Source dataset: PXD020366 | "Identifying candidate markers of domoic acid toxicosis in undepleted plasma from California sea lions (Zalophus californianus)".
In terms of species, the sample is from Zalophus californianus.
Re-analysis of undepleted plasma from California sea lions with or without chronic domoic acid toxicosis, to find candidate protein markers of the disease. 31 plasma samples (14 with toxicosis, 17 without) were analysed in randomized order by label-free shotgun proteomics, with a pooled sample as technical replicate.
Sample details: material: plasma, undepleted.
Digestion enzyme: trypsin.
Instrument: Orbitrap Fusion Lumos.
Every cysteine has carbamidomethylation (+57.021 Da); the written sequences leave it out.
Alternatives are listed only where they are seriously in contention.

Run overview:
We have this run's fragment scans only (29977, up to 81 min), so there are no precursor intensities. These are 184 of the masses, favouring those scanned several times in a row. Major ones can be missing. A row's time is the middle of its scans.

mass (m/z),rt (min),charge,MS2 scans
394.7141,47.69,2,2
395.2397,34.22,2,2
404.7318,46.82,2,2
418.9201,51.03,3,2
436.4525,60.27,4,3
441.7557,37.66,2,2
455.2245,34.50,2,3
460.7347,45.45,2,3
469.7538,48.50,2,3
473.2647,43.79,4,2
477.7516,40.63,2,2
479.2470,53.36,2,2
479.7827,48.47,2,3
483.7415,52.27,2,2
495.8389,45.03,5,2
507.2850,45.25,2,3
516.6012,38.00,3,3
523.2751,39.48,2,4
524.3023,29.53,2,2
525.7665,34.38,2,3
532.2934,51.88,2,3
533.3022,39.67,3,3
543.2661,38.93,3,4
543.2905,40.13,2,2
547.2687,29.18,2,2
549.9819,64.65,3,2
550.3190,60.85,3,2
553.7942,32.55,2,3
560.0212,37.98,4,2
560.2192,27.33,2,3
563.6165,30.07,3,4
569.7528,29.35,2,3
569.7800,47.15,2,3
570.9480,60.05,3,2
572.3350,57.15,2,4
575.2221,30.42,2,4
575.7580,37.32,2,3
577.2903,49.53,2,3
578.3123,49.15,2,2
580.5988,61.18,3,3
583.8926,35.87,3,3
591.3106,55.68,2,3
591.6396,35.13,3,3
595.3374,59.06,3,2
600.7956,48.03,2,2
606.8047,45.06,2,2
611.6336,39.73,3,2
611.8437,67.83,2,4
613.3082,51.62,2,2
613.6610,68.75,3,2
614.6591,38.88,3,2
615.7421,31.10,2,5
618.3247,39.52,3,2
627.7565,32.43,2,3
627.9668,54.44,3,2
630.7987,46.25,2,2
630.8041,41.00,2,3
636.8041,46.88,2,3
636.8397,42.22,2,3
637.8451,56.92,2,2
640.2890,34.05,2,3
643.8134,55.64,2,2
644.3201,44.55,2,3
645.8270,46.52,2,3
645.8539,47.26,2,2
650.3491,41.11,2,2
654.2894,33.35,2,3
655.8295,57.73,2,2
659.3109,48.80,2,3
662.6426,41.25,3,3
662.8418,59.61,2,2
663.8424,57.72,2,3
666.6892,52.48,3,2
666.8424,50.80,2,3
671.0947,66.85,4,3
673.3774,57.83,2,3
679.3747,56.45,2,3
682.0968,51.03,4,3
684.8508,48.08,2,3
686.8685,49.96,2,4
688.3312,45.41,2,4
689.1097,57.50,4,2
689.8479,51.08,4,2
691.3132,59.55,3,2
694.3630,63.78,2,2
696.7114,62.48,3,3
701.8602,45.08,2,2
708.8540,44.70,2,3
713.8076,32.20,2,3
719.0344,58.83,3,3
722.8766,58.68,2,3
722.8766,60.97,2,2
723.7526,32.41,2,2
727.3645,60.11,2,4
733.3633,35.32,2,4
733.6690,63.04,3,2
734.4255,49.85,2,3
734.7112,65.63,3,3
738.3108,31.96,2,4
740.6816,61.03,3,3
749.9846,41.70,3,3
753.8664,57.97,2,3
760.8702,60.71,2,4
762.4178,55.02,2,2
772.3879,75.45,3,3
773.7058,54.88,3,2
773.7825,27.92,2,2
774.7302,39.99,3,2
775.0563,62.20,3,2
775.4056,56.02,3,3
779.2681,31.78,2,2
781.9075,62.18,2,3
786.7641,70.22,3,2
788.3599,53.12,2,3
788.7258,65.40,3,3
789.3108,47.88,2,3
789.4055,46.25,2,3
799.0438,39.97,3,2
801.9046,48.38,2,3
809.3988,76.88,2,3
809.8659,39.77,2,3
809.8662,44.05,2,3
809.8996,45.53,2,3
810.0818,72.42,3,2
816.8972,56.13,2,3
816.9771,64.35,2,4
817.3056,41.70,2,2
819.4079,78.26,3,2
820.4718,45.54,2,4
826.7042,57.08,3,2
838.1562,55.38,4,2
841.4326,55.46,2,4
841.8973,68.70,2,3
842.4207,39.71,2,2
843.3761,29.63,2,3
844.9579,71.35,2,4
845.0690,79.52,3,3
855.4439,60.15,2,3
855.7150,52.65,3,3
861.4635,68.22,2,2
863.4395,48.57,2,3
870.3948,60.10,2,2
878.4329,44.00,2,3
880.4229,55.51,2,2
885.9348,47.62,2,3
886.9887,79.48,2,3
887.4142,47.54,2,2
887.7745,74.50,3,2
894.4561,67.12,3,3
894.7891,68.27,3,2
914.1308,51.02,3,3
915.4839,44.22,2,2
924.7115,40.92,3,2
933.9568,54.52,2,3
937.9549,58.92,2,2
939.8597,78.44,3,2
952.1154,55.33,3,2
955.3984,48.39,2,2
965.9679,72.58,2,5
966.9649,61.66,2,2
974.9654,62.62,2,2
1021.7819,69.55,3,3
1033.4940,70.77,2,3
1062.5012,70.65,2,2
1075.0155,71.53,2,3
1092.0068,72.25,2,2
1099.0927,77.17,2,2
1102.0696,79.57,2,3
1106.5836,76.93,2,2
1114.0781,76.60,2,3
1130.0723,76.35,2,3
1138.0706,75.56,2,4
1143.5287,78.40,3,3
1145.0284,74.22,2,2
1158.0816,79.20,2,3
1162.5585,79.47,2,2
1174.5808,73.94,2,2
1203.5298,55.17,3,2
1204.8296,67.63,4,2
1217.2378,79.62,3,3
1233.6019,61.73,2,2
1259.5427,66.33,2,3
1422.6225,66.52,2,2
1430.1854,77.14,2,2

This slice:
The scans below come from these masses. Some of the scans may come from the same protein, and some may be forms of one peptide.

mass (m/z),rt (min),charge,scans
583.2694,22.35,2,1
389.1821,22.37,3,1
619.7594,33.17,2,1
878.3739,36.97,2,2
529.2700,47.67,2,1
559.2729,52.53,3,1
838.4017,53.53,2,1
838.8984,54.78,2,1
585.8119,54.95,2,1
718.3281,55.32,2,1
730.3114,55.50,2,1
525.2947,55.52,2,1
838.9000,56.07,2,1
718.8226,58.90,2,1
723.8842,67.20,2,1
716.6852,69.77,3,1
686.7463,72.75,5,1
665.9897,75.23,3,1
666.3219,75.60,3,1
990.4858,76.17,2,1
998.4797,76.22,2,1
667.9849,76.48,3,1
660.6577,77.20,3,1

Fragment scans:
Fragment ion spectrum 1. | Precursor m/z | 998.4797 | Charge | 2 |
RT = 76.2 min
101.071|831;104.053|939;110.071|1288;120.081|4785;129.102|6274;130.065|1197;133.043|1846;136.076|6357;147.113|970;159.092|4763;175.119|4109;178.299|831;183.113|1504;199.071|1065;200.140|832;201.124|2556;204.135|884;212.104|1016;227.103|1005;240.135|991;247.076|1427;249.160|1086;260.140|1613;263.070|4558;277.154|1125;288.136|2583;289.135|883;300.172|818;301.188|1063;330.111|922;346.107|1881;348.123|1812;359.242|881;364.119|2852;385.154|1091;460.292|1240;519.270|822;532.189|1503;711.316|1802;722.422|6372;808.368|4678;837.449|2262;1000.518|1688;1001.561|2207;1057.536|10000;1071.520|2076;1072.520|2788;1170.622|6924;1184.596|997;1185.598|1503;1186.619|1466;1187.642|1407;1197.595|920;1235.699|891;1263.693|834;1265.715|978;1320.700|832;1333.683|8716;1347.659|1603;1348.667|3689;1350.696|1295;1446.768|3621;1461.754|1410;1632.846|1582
Proposed sequence: M[Oxidation]DTWLYLGYDYVTALR
Confidence: almost certain
Peak assignments: 104.053 -> Imm-M | 136.076 -> Imm-Y | 159.092 -> Imm-W | 175.119 -> y1 | 183.113 -> VT-H2O internal | 199.071 -> b2-CH4SO | 201.124 -> VT internal | 249.160 -> LY-CO internal | 260.140 -> TW-CO internal | 263.070 -> b2 | 277.154 -> LY internal | 288.136 -> TW internal | 300.172 -> WL internal | 346.107 -> b3-H2O | 359.242 -> y3 | 364.119 -> b3 | 460.292 -> y4 | 532.189 -> b4-H2O | 722.422 -> y6 | 837.449 -> y7 | 1000.518 -> y8 | 1057.536 -> y9 | 1170.622 -> y10 | 1333.683 -> y11 | 1446.768 -> y12 | 1632.846 -> y13

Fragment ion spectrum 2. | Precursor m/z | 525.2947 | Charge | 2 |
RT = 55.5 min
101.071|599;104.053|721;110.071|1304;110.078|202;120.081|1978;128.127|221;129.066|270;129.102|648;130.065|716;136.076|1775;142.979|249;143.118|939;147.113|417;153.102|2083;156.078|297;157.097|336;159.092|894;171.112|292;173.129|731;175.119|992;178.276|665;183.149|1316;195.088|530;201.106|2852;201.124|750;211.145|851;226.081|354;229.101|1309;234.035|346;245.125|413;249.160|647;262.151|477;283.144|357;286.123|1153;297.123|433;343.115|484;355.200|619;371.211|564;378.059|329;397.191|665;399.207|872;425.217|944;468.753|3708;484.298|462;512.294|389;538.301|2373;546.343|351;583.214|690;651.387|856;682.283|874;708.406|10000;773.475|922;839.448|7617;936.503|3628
Proposed sequence: IPMGLLYSR
Confidence: almost certain
Peak assignments: 104.053 -> Imm-M | 136.076 -> Imm-Y | 143.118 -> GL-CO internal | 171.112 -> GL internal | 175.119 -> y1 | 183.149 -> a2 | 201.106 -> PM-CO internal | 211.145 -> b2 | 229.101 -> PM internal | 245.125 -> y2-NH3 | 262.151 -> y2 | 286.123 -> PMG internal | 371.211 -> a4 | 399.207 -> b4 | 425.217 -> y3 | 468.753 -> y8++ | 484.298 -> a5 | 512.294 -> b5 | 538.301 -> y4 | 651.387 -> y5 | 708.406 -> y6 | 839.448 -> y7 | 936.503 -> y8

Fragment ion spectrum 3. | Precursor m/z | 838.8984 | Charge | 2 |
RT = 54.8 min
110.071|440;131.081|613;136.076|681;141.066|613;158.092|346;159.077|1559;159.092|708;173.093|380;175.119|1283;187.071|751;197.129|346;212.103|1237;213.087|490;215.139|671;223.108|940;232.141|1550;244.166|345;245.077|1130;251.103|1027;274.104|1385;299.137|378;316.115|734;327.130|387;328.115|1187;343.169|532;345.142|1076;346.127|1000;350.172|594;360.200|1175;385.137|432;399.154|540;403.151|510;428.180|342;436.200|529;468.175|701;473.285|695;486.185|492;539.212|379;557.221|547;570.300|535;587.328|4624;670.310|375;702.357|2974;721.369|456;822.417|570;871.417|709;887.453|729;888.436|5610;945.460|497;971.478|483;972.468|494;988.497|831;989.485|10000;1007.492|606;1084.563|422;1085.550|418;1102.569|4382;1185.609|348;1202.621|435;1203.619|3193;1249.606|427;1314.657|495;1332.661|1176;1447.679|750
Proposed sequence: ASADETLTWN[Deamidated]NLQGR
Confidence: almost certain
Peak assignments: 131.081 -> a2 | 141.066 -> b2-H2O | 158.092 -> y1-NH3 | 159.077 -> b2 | 159.092 -> Imm-W | 175.119 -> y1 | 187.071 -> AD internal | 197.129 -> TL-H2O internal | 212.103 -> b3-H2O | 215.139 -> TL internal | 232.141 -> y2 | 245.077 -> DE internal | 274.104 -> SAD internal | 316.115 -> ADE internal | 327.130 -> b4-H2O | 328.115 -> DET-H2O internal | 345.142 -> b4 | 346.127 -> DET internal | 360.200 -> y3 | 403.151 -> SADE internal | 473.285 -> y4 | 557.221 -> b6-H2O | 570.300 -> y5-NH3 | 587.328 -> y5 | 670.310 -> b7-H2O | 702.357 -> y6 | 871.417 -> y7-NH3 | 888.436 -> y7 | 971.478 -> y8-H2O | 989.485 -> y8 | 1084.563 -> y9-H2O | 1085.550 -> y9-NH3 | 1102.569 -> y9 | 1185.609 -> y10-H2O | 1203.619 -> y10 | 1314.657 -> y11-H2O | 1332.661 -> y11 | 1447.679 -> y12

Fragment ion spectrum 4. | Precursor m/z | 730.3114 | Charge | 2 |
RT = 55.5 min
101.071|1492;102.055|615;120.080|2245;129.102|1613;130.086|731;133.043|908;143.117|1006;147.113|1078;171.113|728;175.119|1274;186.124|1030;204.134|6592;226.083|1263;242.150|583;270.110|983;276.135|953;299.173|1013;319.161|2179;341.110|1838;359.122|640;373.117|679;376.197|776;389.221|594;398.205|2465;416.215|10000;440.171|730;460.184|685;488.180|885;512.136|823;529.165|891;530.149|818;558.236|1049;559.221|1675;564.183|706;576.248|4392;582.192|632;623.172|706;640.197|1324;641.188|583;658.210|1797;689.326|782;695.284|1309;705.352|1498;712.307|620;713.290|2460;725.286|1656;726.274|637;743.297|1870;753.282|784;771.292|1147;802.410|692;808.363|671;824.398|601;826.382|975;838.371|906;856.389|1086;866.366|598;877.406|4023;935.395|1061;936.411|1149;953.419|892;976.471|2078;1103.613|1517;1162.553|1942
Proposed sequence: ENDFQLLCPDGK plus an aluminium ion in place of three protons (+23.958 Da), site not determined
Confidence: highly likely
Peak assignments: 101.071 -> Imm-Q | 102.055 -> a1 | 120.080 -> Imm-F | 129.102 -> y1-H2O | 130.086 -> y1-NH3 | 133.043 -> Imm-C(cam) | 147.113 -> y1 | 186.124 -> y2-H2O | 204.134 -> y2 | 226.083 -> b2-H2O | 242.150 -> QL internal | 270.110 -> PDG internal | 276.135 -> FQ internal | 319.161 -> y3 | 373.117 -> CPD internal | 389.221 -> FQL internal | 398.205 -> y4-H2O | 416.215 -> y4 | 512.136 -> b4-H2O | 529.165 -> ND[Cation:Al]FQ internal | 530.149 -> b4 | 558.236 -> y5-H2O | 559.221 -> y5-NH3 | 576.248 -> y5 | 640.197 -> b5-H2O | 641.188 -> b5-NH3 | 658.210 -> b5 | 689.326 -> y6 | 743.297 -> a6 | 753.282 -> b6-H2O | 771.292 -> b6 | 802.410 -> y7 | 866.366 -> b7-H2O

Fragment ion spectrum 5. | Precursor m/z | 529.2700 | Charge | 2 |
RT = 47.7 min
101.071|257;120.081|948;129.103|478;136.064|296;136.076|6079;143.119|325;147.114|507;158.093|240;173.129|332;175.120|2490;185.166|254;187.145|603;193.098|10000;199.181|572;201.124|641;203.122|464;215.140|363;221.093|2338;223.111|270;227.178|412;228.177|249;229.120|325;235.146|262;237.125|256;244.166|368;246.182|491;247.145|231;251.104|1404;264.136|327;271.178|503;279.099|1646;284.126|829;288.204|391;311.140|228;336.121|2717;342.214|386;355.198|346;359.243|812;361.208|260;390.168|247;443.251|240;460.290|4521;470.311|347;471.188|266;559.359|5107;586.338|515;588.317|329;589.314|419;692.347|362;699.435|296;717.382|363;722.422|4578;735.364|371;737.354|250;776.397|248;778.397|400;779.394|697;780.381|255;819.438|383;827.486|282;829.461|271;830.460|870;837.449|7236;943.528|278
Compared with scan 1, this peptide measures about 938.42 Da lighter. The peaks in common include that scan's y1, y3, y4, y6 and y7.
Proposed sequence: GYDYVTALR
Confidence: almost certain
Peak assignments: 136.076 -> Imm-Y | 158.093 -> y1-NH3 | 173.129 -> VT-CO internal | 175.120 -> y1 | 193.098 -> a2 | 201.124 -> VT internal | 221.093 -> b2 | 251.104 -> YD-CO internal | 271.178 -> y2-NH3 | 279.099 -> YD internal | 288.204 -> y2 | 336.121 -> b3 | 342.214 -> y3-NH3 | 359.243 -> y3 | 460.290 -> y4 | 559.359 -> y5 | 722.422 -> y6 | 819.438 -> y7-H2O | 837.449 -> y7

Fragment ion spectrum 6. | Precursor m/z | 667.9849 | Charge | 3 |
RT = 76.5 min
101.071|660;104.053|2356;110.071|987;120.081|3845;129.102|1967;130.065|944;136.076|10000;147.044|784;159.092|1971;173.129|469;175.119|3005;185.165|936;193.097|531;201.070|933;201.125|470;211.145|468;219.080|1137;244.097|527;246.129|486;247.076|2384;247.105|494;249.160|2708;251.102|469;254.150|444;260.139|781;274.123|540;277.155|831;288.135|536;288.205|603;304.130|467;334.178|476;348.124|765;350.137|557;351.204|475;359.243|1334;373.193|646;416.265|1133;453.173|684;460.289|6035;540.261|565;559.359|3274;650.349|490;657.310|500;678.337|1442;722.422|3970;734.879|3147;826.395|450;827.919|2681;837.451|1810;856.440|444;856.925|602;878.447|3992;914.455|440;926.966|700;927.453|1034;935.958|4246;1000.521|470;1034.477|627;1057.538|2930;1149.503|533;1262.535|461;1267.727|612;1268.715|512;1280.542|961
Proposed sequence: no peptide assigned

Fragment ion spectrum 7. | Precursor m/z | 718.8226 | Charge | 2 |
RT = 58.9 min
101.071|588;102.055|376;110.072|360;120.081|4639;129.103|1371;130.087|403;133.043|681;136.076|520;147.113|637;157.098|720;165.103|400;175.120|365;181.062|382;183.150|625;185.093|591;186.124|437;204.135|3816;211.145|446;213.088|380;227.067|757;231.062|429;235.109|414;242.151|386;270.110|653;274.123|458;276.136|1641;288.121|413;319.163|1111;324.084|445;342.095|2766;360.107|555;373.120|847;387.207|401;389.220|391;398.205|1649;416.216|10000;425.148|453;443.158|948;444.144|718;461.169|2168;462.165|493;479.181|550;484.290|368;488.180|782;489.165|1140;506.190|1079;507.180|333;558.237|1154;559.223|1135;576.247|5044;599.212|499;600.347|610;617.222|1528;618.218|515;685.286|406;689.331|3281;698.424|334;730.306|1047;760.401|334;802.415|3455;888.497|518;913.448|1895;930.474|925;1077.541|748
Against scan 4, the neutral mass is about 22.98 Da lighter. Recurring here: scan 4's y1, y2, y3, y4, y5, y6 and y7.
Proposed sequence: EN[Deamidated]DFQLLCPDGK
Confidence: almost certain
Peak assignments: 101.071 -> Imm-Q | 102.055 -> a1 | 120.081 -> Imm-F | 129.103 -> y1-H2O | 130.087 -> y1-NH3 | 133.043 -> Imm-C(cam) | 147.113 -> y1 | 185.093 -> PD-CO internal | 186.124 -> y2-H2O | 204.135 -> y2 | 213.088 -> PD internal | 227.067 -> b2-H2O | 231.062 -> N[Deamidated]D internal | 242.151 -> QL internal | 270.110 -> PDG internal | 274.123 -> LC internal | 276.136 -> FQ internal | 319.163 -> y3 | 342.095 -> b3-H2O | 360.107 -> b3 | 373.120 -> CPD internal | 387.207 -> LLC internal | 389.220 -> FQL internal | 398.205 -> y4-H2O | 416.216 -> y4 | 489.165 -> b4-H2O | 506.190 -> N[Deamidated]DFQ internal | 558.237 -> y5-H2O | 559.223 -> y5-NH3 | 576.247 -> y5 | 617.222 -> b5-H2O | 689.331 -> y6 | 730.306 -> b6-H2O | 802.415 -> y7 | 913.448 -> y8-NH3 | 930.474 -> y8 | 1077.541 -> y9

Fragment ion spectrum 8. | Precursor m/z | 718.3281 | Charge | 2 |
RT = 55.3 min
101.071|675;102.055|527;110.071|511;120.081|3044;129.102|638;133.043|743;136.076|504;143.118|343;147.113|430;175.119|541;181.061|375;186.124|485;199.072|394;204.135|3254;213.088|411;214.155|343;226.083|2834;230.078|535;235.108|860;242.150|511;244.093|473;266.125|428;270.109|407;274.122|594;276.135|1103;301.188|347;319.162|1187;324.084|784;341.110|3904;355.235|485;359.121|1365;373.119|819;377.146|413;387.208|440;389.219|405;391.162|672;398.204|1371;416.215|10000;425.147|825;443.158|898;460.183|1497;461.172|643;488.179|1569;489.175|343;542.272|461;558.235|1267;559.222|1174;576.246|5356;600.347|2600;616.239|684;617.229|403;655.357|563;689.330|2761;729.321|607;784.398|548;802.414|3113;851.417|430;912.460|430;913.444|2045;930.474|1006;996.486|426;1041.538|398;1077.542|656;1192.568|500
Compared with scan 7, the neutral mass is about 0.99 Da lighter. The peaks in common include scan 7's y2, y3, y4, y5, y6, y7, y8 and y9. Shifted by that mass: that scan's b3 to 359.121.
Proposed sequence: ENDFQLLCPDGK
Confidence: almost certain
Peak assignments: 101.071 -> Imm-Q | 102.055 -> a1 | 120.081 -> Imm-F | 129.102 -> y1-H2O | 133.043 -> Imm-C(cam) | 147.113 -> y1 | 186.124 -> y2-H2O | 204.135 -> y2 | 213.088 -> PD internal | 214.155 -> QL-CO internal | 226.083 -> b2-H2O | 230.078 -> ND internal | 242.150 -> QL internal | 244.093 -> b2 | 270.109 -> PDG internal | 274.122 -> LC internal | 276.135 -> FQ internal | 319.162 -> y3 | 341.110 -> b3-H2O | 355.235 -> QLL internal | 359.121 -> b3 | 373.119 -> CPD internal | 377.146 -> NDF internal | 387.208 -> LLC internal | 389.219 -> FQL internal | 391.162 -> DFQ internal | 398.204 -> y4-H2O | 416.215 -> y4 | 488.179 -> b4-H2O | 558.235 -> y5-H2O | 559.222 -> y5-NH3 | 576.246 -> y5 | 616.239 -> b5-H2O | 689.330 -> y6 | 729.321 -> b6-H2O | 784.398 -> y7-H2O | 802.414 -> y7 | 912.460 -> y8-H2O | 913.444 -> y8-NH3 | 930.474 -> y8 | 1077.542 -> y9 | 1192.568 -> y10

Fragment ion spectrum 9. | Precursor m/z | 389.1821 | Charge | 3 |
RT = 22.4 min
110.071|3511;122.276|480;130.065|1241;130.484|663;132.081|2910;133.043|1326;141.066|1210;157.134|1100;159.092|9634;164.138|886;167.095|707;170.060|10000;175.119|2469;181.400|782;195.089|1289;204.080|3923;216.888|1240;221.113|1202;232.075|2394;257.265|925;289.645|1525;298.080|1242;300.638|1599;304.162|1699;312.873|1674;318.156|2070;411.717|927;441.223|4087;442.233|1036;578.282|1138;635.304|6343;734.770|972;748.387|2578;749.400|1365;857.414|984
Proposed sequence: WCAIGHHER
Confidence: almost certain
Peak assignments: 110.071 -> Imm-H | 133.043 -> Imm-C(cam) | 159.092 -> Imm-W | 167.095 -> GH-CO internal | 175.119 -> y1 | 195.089 -> GH internal | 204.080 -> CA-CO internal | 221.113 -> y3++ | 232.075 -> CA internal | 289.645 -> y4++ | 304.162 -> y2 | 318.156 -> y5++ | 441.223 -> y3 | 578.282 -> y4 | 635.304 -> y5 | 748.387 -> y6

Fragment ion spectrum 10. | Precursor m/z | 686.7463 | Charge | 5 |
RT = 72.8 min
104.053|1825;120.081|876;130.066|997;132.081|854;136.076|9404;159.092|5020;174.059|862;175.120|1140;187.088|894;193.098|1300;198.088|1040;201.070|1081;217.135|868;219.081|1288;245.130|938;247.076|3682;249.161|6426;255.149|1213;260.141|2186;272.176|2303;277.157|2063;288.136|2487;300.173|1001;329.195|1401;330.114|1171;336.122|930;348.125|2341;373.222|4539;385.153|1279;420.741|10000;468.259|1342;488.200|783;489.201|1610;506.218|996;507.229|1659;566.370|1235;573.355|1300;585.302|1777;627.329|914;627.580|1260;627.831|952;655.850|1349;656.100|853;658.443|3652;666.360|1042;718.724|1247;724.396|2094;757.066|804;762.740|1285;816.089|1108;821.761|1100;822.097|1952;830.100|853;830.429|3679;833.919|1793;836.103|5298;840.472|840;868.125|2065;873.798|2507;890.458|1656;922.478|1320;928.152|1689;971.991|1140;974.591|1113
Proposed sequence: MDTWLYLGYDYVTALRNLREDVRPDTPR with an M+1 precursor
Confidence: highly likely
Could also be: MDTWLYLGYDYVTALRN[Deamidated]LREDVRPDTPR, less likely
A deamidated peptide is hard to tell from a heavier isotope of the unmodified one.
Peak assignments for the leading candidate: 104.053 -> Imm-M | 136.076 -> Imm-Y | 159.092 -> Imm-W | 175.120 -> y1 | 219.081 -> a2 | 247.076 -> b2 | 249.161 -> LY-CO internal | 255.149 -> y2-NH3 | 260.141 -> TW-CO internal | 272.176 -> y2 | 277.157 -> LY internal | 288.136 -> TW internal | 300.173 -> WL internal | 330.114 -> b3-H2O | 336.122 -> GYD internal | 348.125 -> b3 | 373.222 -> y3 | 420.741 -> y7++ | 468.259 -> DVRP internal | 585.302 -> y5 | 724.396 -> y18+++ | 762.740 -> y19+++ | 836.103 -> y21+++ | 840.472 -> y7 | 873.798 -> y22+++ | 928.152 -> y23+++

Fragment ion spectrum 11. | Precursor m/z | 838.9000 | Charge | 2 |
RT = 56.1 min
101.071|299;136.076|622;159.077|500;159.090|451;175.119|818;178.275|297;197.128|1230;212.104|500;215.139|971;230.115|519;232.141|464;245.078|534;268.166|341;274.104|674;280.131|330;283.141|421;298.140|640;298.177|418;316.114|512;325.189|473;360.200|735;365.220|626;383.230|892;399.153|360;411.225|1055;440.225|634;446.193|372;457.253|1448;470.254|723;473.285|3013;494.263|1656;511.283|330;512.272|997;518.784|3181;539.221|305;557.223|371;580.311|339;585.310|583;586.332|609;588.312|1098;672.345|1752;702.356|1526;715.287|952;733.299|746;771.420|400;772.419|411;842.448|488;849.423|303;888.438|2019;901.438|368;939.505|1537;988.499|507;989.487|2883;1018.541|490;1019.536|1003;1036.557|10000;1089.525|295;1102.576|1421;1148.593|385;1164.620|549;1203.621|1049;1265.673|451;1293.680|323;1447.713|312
Same precursor as scan 3. A modification may sit on another residue here, which would move the fragments between the two sites. Shared peaks include that scan's y2, y3, y4, y6, y7, y8, y9 and y10.
Proposed sequence: ASADETLTWNN[Deamidated]LQGR
Confidence: almost certain
Peak assignments: 101.071 -> Imm-Q | 159.077 -> b2 | 159.090 -> Imm-W | 175.119 -> y1 | 212.104 -> b3-H2O | 230.115 -> b3 | 232.141 -> y2 | 274.104 -> SAD internal | 316.114 -> ADE internal | 360.200 -> y3 | 473.285 -> y4 | 557.223 -> b6-H2O | 588.312 -> y5 | 702.356 -> y6 | 888.438 -> y7 | 989.487 -> y8 | 1102.576 -> y9 | 1203.621 -> y10

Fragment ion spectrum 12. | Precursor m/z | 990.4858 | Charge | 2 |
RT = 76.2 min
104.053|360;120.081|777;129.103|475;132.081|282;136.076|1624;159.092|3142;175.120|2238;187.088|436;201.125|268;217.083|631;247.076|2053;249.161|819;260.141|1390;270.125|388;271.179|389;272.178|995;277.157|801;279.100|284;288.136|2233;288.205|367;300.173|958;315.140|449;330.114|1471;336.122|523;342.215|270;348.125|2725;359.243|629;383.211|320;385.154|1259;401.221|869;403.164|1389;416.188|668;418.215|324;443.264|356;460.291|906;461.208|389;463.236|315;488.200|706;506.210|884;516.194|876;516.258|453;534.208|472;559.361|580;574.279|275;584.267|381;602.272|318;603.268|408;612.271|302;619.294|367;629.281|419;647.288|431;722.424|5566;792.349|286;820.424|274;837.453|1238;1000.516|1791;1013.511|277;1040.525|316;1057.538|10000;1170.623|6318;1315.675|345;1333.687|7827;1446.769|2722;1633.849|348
Relative to scan 1, this peptide measures about 15.99 Da lighter. Recurring here: scan 1's y4, y6, y7, y8, y9, y10, y11 and y12. Moved by the same mass: scan 1's b2 to 247.076, b3 to 348.125.
Proposed sequence: MDTWLYLGYDYVTALR
Confidence: almost certain
Peak assignments: 104.053 -> Imm-M | 136.076 -> Imm-Y | 159.092 -> Imm-W | 175.120 -> y1 | 201.125 -> VT internal | 217.083 -> DT internal | 247.076 -> b2 | 249.161 -> LY-CO internal | 260.141 -> TW-CO internal | 270.125 -> TW-H2O internal | 271.179 -> y2-NH3 | 272.178 -> WL-CO internal | 277.157 -> LY internal | 279.100 -> YD internal | 288.136 -> TW internal | 288.205 -> y2 | 300.173 -> WL internal | 330.114 -> b3-H2O | 336.122 -> GYD internal | 342.215 -> y3-NH3 | 348.125 -> b3 | 359.243 -> y3 | 383.211 -> TWL-H2O internal | 385.154 -> DTW-H2O internal | 401.221 -> TWL internal | 403.164 -> DTW internal | 443.264 -> y4-NH3 | 460.291 -> y4 | 463.236 -> WLY internal | 506.210 -> a4 | 516.194 -> b4-H2O | 534.208 -> b4 | 559.361 -> y5 | 619.294 -> a5 | 629.281 -> b5-H2O | 647.288 -> b5 | 722.424 -> y6 | 792.349 -> b6-H2O | 820.424 -> y7-NH3 | 837.453 -> y7 | 1000.516 -> y8 | 1057.538 -> y9 | 1170.623 -> y10 | 1315.675 -> y11-H2O | 1333.687 -> y11 | 1446.769 -> y12

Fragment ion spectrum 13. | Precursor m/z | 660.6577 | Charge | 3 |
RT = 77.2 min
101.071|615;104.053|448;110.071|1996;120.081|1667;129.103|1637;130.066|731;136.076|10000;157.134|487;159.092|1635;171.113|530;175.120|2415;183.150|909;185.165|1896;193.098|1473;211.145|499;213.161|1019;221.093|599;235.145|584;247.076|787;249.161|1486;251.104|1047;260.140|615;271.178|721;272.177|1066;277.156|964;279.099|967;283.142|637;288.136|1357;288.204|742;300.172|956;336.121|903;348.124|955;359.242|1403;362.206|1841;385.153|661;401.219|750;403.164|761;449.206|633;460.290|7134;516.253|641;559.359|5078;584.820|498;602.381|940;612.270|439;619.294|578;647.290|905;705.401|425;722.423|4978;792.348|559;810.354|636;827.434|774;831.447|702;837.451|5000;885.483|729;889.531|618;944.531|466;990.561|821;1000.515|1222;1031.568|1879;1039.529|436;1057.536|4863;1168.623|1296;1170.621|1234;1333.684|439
Same neutral mass as scan 12, at another charge. The peaks in common include that scan's y4, y5, y6, y7, y8, y9, y10 and y11.
Proposed sequence: MDTWLYLGYDYVTALR
Confidence: almost certain
Peak assignments: 104.053 -> Imm-M | 136.076 -> Imm-Y | 159.092 -> Imm-W | 171.113 -> LG internal | 175.120 -> y1 | 193.098 -> GY-CO internal | 221.093 -> GY internal | 247.076 -> b2 | 249.161 -> LY-CO internal | 251.104 -> YD-CO internal | 260.140 -> TW-CO internal | 271.178 -> y2-NH3 | 272.177 -> WL-CO internal | 277.156 -> LY internal | 279.099 -> YD internal | 288.136 -> TW internal | 288.204 -> y2 | 300.172 -> WL internal | 336.121 -> GYD internal | 348.124 -> b3 | 359.242 -> y3 | 385.153 -> DTW-H2O internal | 401.219 -> TWL internal | 403.164 -> DTW internal | 449.206 -> LGYD internal | 460.290 -> y4 | 559.359 -> y5 | 619.294 -> a5 | 647.290 -> b5 | 705.401 -> y6-NH3 | 722.423 -> y6 | 792.348 -> b6-H2O | 810.354 -> b6 | 837.451 -> y7 | 1000.515 -> y8 | 1039.529 -> y9-H2O | 1057.536 -> y9 | 1170.621 -> y10 | 1333.684 -> y11

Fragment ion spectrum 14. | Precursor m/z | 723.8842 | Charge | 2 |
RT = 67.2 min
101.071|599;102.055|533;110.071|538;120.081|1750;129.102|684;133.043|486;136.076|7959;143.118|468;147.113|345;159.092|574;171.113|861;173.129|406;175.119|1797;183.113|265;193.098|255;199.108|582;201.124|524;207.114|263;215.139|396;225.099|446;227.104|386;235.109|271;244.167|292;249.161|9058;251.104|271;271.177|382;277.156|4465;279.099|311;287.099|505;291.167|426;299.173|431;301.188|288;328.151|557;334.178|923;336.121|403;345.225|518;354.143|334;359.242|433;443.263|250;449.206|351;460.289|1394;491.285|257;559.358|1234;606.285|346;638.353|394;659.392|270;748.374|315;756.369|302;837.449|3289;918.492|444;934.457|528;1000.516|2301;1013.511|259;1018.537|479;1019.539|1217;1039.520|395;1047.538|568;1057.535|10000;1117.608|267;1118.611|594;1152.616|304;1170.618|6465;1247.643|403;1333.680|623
Relative to scan 5, the neutral mass is about 389.23 Da heavier. Shared peaks include scan 5's y1, y3, y4, y5 and y7.
Proposed sequence: LYLGYDYVTALR
Confidence: almost certain
Peak assignments: 136.076 -> Imm-Y | 143.118 -> LG-CO internal | 171.113 -> LG internal | 173.129 -> VT-CO internal | 175.119 -> y1 | 183.113 -> VT-H2O internal | 201.124 -> VT internal | 249.161 -> a2 | 251.104 -> YD-CO internal | 271.177 -> y2-NH3 | 277.156 -> b2 | 279.099 -> YD internal | 334.178 -> YLG internal | 336.121 -> GYD internal | 359.242 -> y3 | 443.263 -> y4-NH3 | 449.206 -> LGYD internal | 460.289 -> y4 | 559.358 -> y5 | 837.449 -> y7 | 1000.516 -> y8 | 1039.520 -> y9-H2O | 1057.535 -> y9 | 1152.616 -> y10-H2O | 1170.618 -> y10 | 1333.680 -> y11

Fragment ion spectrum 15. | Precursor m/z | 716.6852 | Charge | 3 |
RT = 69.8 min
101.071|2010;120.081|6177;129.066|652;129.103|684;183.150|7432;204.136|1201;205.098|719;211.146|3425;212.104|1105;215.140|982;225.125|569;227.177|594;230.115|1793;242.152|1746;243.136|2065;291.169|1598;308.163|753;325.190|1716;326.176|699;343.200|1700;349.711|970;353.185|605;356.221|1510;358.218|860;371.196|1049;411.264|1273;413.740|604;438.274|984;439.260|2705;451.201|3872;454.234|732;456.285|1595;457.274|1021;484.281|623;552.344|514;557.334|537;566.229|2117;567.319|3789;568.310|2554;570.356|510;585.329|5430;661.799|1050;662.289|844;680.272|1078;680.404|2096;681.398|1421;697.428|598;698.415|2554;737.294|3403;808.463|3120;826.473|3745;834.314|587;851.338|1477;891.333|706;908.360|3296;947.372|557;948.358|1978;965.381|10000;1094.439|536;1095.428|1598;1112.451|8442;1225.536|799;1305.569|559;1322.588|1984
Proposed sequence: QTLLELQPLFGGNGNDCSGK
Confidence: almost certain
Peak assignments: 101.071 -> a1 | 120.081 -> Imm-F | 129.103 -> y1-H2O | 183.150 -> PL-CO internal | 204.136 -> y2 | 205.098 -> FG internal | 211.146 -> PL internal | 212.104 -> b2-H2O | 215.140 -> TL internal | 225.125 -> LE-H2O internal | 227.177 -> LL internal | 230.115 -> b2 | 242.152 -> LQ internal | 243.136 -> LE internal | 291.169 -> y3 | 325.190 -> b3-H2O | 326.176 -> b3-NH3 | 343.200 -> b3 | 353.185 -> ELQ-H2O internal | 356.221 -> LLE internal | 358.218 -> PLF internal | 371.196 -> ELQ internal | 438.274 -> b4-H2O | 439.260 -> b4-NH3 | 451.201 -> y4 | 456.285 -> b4 | 484.281 -> LELQ internal | 557.334 -> a5 | 566.229 -> y5 | 567.319 -> b5-H2O | 585.329 -> b5 | 661.799 -> y13++ | 680.272 -> y6 | 680.404 -> b6-H2O | 698.415 -> b6 | 737.294 -> y7 | 808.463 -> b7-H2O | 826.473 -> b7 | 834.314 -> y8-NH3 | 851.338 -> y8 | 891.333 -> y9-NH3 | 908.360 -> y9 | 947.372 -> y10-H2O | 948.358 -> y10-NH3 | 965.381 -> y10 | 1094.439 -> y11-H2O | 1095.428 -> y11-NH3 | 1112.451 -> y11 | 1225.536 -> y12 | 1305.569 -> y13-NH3 | 1322.588 -> y13

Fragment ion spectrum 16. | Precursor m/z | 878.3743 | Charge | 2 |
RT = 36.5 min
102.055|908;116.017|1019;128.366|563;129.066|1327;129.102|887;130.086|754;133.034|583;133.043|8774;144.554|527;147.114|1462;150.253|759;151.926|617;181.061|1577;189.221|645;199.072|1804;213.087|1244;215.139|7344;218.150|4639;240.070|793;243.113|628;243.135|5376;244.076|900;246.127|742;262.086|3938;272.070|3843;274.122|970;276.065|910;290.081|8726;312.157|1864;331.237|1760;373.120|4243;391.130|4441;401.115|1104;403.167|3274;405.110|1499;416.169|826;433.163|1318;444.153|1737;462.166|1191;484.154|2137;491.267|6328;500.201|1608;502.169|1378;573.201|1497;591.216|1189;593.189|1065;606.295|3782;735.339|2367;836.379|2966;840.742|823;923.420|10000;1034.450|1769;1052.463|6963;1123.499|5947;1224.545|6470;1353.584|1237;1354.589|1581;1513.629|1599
Proposed sequence: IECETAESTEDCIAK
Confidence: almost certain
Peak assignments: 102.055 -> Imm-E | 129.102 -> y1-H2O | 130.086 -> y1-NH3 | 133.043 -> Imm-C(cam) | 147.114 -> y1 | 215.139 -> a2 | 218.150 -> y2 | 243.135 -> b2 | 246.127 -> CI-CO internal | 262.086 -> EC-CO internal | 272.070 -> EC-H2O internal | 274.122 -> CI internal | 276.065 -> DC internal | 290.081 -> EC internal | 331.237 -> y3 | 373.120 -> CET-H2O internal | 391.130 -> CET internal | 403.167 -> b3 | 405.110 -> EDC internal | 462.166 -> CETA internal | 491.267 -> y4 | 606.295 -> y5 | 735.339 -> y6 | 836.379 -> y7 | 923.420 -> y8 | 1034.450 -> y9-H2O | 1052.463 -> y9 | 1123.499 -> y10 | 1224.545 -> y11 | 1353.584 -> y12 | 1354.589 -> y12 13C | 1513.629 -> y13

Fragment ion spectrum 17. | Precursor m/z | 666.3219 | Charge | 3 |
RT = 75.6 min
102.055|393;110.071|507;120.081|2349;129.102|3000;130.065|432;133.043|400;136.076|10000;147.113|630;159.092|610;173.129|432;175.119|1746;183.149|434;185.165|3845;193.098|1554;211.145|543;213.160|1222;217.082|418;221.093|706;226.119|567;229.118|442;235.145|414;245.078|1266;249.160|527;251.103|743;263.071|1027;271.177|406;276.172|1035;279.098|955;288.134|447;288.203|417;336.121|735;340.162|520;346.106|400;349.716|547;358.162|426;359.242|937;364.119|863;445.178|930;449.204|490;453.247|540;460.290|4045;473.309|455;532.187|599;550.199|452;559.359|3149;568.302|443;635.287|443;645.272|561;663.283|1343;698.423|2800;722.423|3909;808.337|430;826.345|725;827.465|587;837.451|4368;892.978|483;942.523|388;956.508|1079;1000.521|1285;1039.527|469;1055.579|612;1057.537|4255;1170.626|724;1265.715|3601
Proposed sequence: M[Oxidation]DTWLYLGYDYVTALR with an M+1 precursor
Confidence: almost certain
Peak assignments: 136.076 -> Imm-Y | 159.092 -> Imm-W | 175.119 -> y1 | 193.098 -> GY-CO internal | 217.082 -> DT internal | 221.093 -> GY internal | 251.103 -> YD-CO internal | 263.071 -> b2 | 271.177 -> y2-NH3 | 279.098 -> YD internal | 288.134 -> TW internal | 288.203 -> y2 | 336.121 -> a3 | 346.106 -> b3-H2O | 359.242 -> y3 | 364.119 -> b3 | 449.204 -> LGYD internal | 460.290 -> y4 | 532.187 -> b4-H2O | 550.199 -> b4 | 559.359 -> y5 | 635.287 -> a5 | 645.272 -> b5-H2O | 663.283 -> b5 | 722.423 -> y6 | 808.337 -> b6-H2O | 826.345 -> b6 | 837.451 -> y7 | 1000.521 -> y8 | 1039.527 -> y9-H2O | 1057.537 -> y9 | 1170.626 -> y10

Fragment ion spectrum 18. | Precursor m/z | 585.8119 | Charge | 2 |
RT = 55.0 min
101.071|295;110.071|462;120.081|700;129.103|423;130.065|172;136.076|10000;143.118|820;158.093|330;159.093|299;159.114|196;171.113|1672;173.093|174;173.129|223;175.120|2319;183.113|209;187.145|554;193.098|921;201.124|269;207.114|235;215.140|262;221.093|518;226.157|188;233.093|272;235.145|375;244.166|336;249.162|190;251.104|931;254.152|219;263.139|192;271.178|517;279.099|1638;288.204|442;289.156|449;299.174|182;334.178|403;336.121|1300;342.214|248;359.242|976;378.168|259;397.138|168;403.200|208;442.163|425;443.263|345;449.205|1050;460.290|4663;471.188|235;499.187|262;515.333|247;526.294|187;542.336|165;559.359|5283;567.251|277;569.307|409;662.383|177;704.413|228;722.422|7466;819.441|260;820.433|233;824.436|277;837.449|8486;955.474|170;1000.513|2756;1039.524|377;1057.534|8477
Compared with scan 5, the neutral mass is about 113.08 Da heavier. Recurring here: that scan's y1, y2, y3, y4, y5, y6 and y7. Shifted by that mass: scan 5's b2 to 334.178 (b3 here), b3 to 449.205 (b4 here).
Proposed sequence: LGYDYVTALR
Confidence: almost certain
Peak assignments: 136.076 -> Imm-Y | 143.118 -> a2 | 158.093 -> y1-NH3 | 171.113 -> b2 | 173.093 -> TA internal | 173.129 -> VT-CO internal | 175.120 -> y1 | 183.113 -> VT-H2O internal | 193.098 -> GY-CO internal | 201.124 -> VT internal | 221.093 -> GY internal | 235.145 -> YV-CO internal | 251.104 -> YD-CO internal | 263.139 -> YV internal | 271.178 -> y2-NH3 | 279.099 -> YD internal | 288.204 -> y2 | 334.178 -> b3 | 336.121 -> GYD internal | 342.214 -> y3-NH3 | 359.242 -> y3 | 378.168 -> DYV internal | 442.163 -> YDY internal | 443.263 -> y4-NH3 | 449.205 -> b4 | 460.290 -> y4 | 499.187 -> GYDY internal | 542.336 -> y5-NH3 | 559.359 -> y5 | 704.413 -> y6-H2O | 722.422 -> y6 | 819.441 -> y7-H2O | 837.449 -> y7 | 1000.513 -> y8 | 1039.524 -> y9-H2O | 1057.534 -> y9

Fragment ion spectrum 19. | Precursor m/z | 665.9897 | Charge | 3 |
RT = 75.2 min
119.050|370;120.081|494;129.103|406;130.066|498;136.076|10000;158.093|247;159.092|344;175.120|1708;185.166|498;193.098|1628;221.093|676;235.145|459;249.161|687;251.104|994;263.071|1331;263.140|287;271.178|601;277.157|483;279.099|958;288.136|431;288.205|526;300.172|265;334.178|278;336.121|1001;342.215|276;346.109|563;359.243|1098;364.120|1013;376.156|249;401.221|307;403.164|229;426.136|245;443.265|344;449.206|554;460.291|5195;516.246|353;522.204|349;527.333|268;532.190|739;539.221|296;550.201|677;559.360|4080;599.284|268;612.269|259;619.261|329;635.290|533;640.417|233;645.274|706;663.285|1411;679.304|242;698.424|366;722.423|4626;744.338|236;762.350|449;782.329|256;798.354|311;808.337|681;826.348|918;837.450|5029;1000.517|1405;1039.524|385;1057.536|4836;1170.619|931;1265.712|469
Same neutral mass as scan 1, at another charge. Shared peaks include scan 1's y1, y3, y4, y6, y7, y8, y9 and y10.
Proposed sequence: M[Oxidation]DTWLYLGYDYVTALR
Confidence: almost certain
Peak assignments: 136.076 -> Imm-Y | 158.093 -> y1-NH3 | 159.092 -> Imm-W | 175.120 -> y1 | 193.098 -> GY-CO internal | 221.093 -> GY internal | 235.145 -> YV-CO internal | 249.161 -> LY-CO internal | 251.104 -> YD-CO internal | 263.071 -> b2 | 263.140 -> YV internal | 271.178 -> y2-NH3 | 277.157 -> LY internal | 279.099 -> YD internal | 288.136 -> TW internal | 288.205 -> y2 | 300.172 -> WL internal | 334.178 -> YLG internal | 336.121 -> a3 | 342.215 -> y3-NH3 | 346.109 -> b3-H2O | 359.243 -> y3 | 364.120 -> b3 | 401.221 -> TWL internal | 403.164 -> DTW internal | 443.265 -> y4-NH3 | 449.206 -> LGYD internal | 460.291 -> y4 | 516.246 -> DTWL internal | 522.204 -> a4 | 532.190 -> b4-H2O | 550.201 -> b4 | 559.360 -> y5 | 599.284 -> b5-CH4SO | 635.290 -> a5 | 645.274 -> b5-H2O | 663.285 -> b5 | 722.423 -> y6 | 762.350 -> b6-CH4SO | 798.354 -> a6 | 808.337 -> b6-H2O | 826.348 -> b6 | 837.450 -> y7 | 1000.517 -> y8 | 1039.524 -> y9-H2O | 1057.536 -> y9 | 1170.619 -> y10

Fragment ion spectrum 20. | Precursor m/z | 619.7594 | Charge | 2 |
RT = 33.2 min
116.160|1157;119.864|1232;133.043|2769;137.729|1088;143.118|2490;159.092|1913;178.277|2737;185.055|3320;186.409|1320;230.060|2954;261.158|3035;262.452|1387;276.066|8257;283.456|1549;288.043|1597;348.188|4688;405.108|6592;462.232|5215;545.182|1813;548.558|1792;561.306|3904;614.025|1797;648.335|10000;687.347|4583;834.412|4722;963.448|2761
Proposed sequence: CDEWSVNSGGK
Confidence: almost certain
Peak assignments: 133.043 -> a1 | 159.092 -> Imm-W | 261.158 -> y3 | 276.066 -> b2 | 348.188 -> y4 | 405.108 -> b3 | 462.232 -> y5 | 561.306 -> y6 | 648.335 -> y7 | 834.412 -> y8 | 963.448 -> y9

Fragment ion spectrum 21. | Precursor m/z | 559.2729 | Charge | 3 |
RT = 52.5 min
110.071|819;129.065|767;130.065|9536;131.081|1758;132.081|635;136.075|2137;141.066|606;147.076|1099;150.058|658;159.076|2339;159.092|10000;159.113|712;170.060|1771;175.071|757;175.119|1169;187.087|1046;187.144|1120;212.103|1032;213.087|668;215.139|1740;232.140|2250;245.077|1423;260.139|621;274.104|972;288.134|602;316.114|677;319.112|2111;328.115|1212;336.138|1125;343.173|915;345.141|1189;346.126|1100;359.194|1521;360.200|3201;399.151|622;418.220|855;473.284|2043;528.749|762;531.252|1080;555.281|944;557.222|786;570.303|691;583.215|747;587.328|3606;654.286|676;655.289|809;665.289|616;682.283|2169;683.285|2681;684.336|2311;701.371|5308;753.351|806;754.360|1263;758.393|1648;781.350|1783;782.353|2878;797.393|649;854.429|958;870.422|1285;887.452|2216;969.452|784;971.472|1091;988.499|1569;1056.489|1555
Against scan 3, the neutral mass is about 0.99 Da lighter. Shared peaks include scan 3's b2, b4, y1, y2, y3, y4 and y5. Shifted by that mass: scan 3's y6 to 701.371, y7 to 887.452, y8 to 988.499.
Proposed sequence: ASADETLTWNNLQGR
Confidence: almost certain
Peak assignments: 131.081 -> a2 | 141.066 -> b2-H2O | 159.076 -> b2 | 159.092 -> Imm-W | 175.119 -> y1 | 187.144 -> TL-CO internal | 212.103 -> b3-H2O | 215.139 -> TL internal | 232.140 -> y2 | 245.077 -> DE internal | 260.139 -> TW-CO internal | 274.104 -> SAD internal | 288.134 -> TW internal | 316.114 -> ADE internal | 328.115 -> DET-H2O internal | 343.173 -> y3-NH3 | 345.141 -> b4 | 346.126 -> DET internal | 360.200 -> y3 | 473.284 -> y4 | 557.222 -> b6-H2O | 570.303 -> y5-NH3 | 587.328 -> y5 | 701.371 -> y6 | 870.422 -> y7-NH3 | 887.452 -> y7 | 971.472 -> y8-NH3 | 988.499 -> y8

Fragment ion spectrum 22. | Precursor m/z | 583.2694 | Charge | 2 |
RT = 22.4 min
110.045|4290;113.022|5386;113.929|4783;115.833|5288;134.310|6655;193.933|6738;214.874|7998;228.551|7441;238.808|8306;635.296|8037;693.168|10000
Proposed sequence: WCAIGHHER
Confidence: about even
Peak assignments: 635.296 -> y5

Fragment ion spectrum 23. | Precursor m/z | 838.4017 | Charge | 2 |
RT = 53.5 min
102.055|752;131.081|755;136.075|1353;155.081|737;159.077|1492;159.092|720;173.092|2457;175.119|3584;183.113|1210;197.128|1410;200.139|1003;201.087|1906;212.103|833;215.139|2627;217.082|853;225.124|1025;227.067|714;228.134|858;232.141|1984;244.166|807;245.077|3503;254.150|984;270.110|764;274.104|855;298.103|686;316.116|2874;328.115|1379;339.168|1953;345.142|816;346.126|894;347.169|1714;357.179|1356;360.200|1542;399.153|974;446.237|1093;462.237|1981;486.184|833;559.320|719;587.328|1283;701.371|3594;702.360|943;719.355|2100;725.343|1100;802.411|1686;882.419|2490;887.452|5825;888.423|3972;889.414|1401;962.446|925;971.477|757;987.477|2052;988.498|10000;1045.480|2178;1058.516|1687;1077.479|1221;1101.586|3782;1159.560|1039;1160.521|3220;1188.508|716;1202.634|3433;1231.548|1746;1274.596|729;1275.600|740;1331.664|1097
Same neutral mass as scan 21, at another charge. Recurring here: that scan's b4, y1, y2, y3, y5, y6, y7 and y8.
Proposed sequence: ASADETLTWNNLQGR
Confidence: almost certain
Peak assignments: 102.055 -> Imm-E | 131.081 -> a2 | 159.077 -> b2 | 159.092 -> Imm-W | 175.119 -> y1 | 212.103 -> b3-H2O | 232.141 -> y2 | 274.104 -> SAD internal | 298.103 -> ADE-H2O internal | 316.116 -> ADE internal | 328.115 -> DET-H2O internal | 345.142 -> b4 | 346.126 -> DET internal | 360.200 -> y3 | 587.328 -> y5 | 701.371 -> y6 | 887.452 -> y7 | 971.477 -> y8-NH3 | 988.498 -> y8 | 1101.586 -> y9 | 1202.634 -> y10 | 1331.664 -> y11

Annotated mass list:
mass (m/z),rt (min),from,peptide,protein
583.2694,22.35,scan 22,WCAIGHHER (uncertain),"Serotransferrin (A0A6J2CBT6), if the peptide is right"
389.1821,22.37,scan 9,WCAIGHHER,Serotransferrin (A0A6J2CBT6)
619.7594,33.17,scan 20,CDEWSVNSGGK,Serotransferrin (A0A6J2CBT6)
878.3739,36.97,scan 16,IECETAESTEDCIAK,Serotransferrin (A0A6J2CBT6)
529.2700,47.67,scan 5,GYDYVTALR,Serotransferrin (A0A6J2CBT6)
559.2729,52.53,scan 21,ASADETLTWNNLQGR,Serotransferrin (A0A6J2CBT6)
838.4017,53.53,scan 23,ASADETLTWNNLQGR,Serotransferrin (A0A6J2CBT6)
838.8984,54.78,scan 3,ASADETLTWN[Deamidated]NLQGR,Serotransferrin (A0A6J2CBT6)
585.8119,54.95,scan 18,LGYDYVTALR,Serotransferrin (A0A6J2CBT6)
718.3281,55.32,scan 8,ENDFQLLCPDGK,Serotransferrin (A0A6J2CBT6)
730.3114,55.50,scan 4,ENDFQLLCPDGK with an aluminium ion in place of three protons (+23.958 Da) (unlocalised),Serotransferrin (A0A6J2CBT6)
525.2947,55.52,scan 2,IPMGLLYSR,Serotransferrin (A0A6J2CBT6)
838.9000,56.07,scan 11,ASADETLTWNN[Deamidated]LQGR,Serotransferrin (A0A6J2CBT6)
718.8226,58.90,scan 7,EN[Deamidated]DFQLLCPDGK,Serotransferrin (A0A6J2CBT6)
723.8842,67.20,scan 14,LYLGYDYVTALR,Serotransferrin (A0A6J2CBT6)
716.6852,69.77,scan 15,QTLLELQPLFGGNGNDCSGK,Serotransferrin (A0A6J2CBT6)
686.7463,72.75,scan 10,MDTWLYLGYDYVTALRNLREDVRPDTPR with an M+1 precursor,Serotransferrin (A0A6J2CBT6)
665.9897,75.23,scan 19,M[Oxidation]DTWLYLGYDYVTALR,Serotransferrin (A0A6J2CBT6)
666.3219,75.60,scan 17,M[Oxidation]DTWLYLGYDYVTALR with an M+1 precursor,Serotransferrin (A0A6J2CBT6)
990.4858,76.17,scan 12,MDTWLYLGYDYVTALR,Serotransferrin (A0A6J2CBT6)
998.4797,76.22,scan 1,M[Oxidation]DTWLYLGYDYVTALR,Serotransferrin (A0A6J2CBT6)
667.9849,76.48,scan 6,unknown,-
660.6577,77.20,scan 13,MDTWLYLGYDYVTALR,Serotransferrin (A0A6J2CBT6)

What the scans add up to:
- Scans 1, 2, 3, 4, 5, 7, 8, 9, 10, 11, 12, 13, 14, 15, 16, 17, 18, 19, 20, 21 and 23: 12 peptides of Serotransferrin (LOC113916747, A0A6J2CBT6). These scans cover residues 334-361, 369-377, 380-405, 460-474, 489-497, 586-597 and 629-648 of its 1006 residues. Scan 22 may belong here too.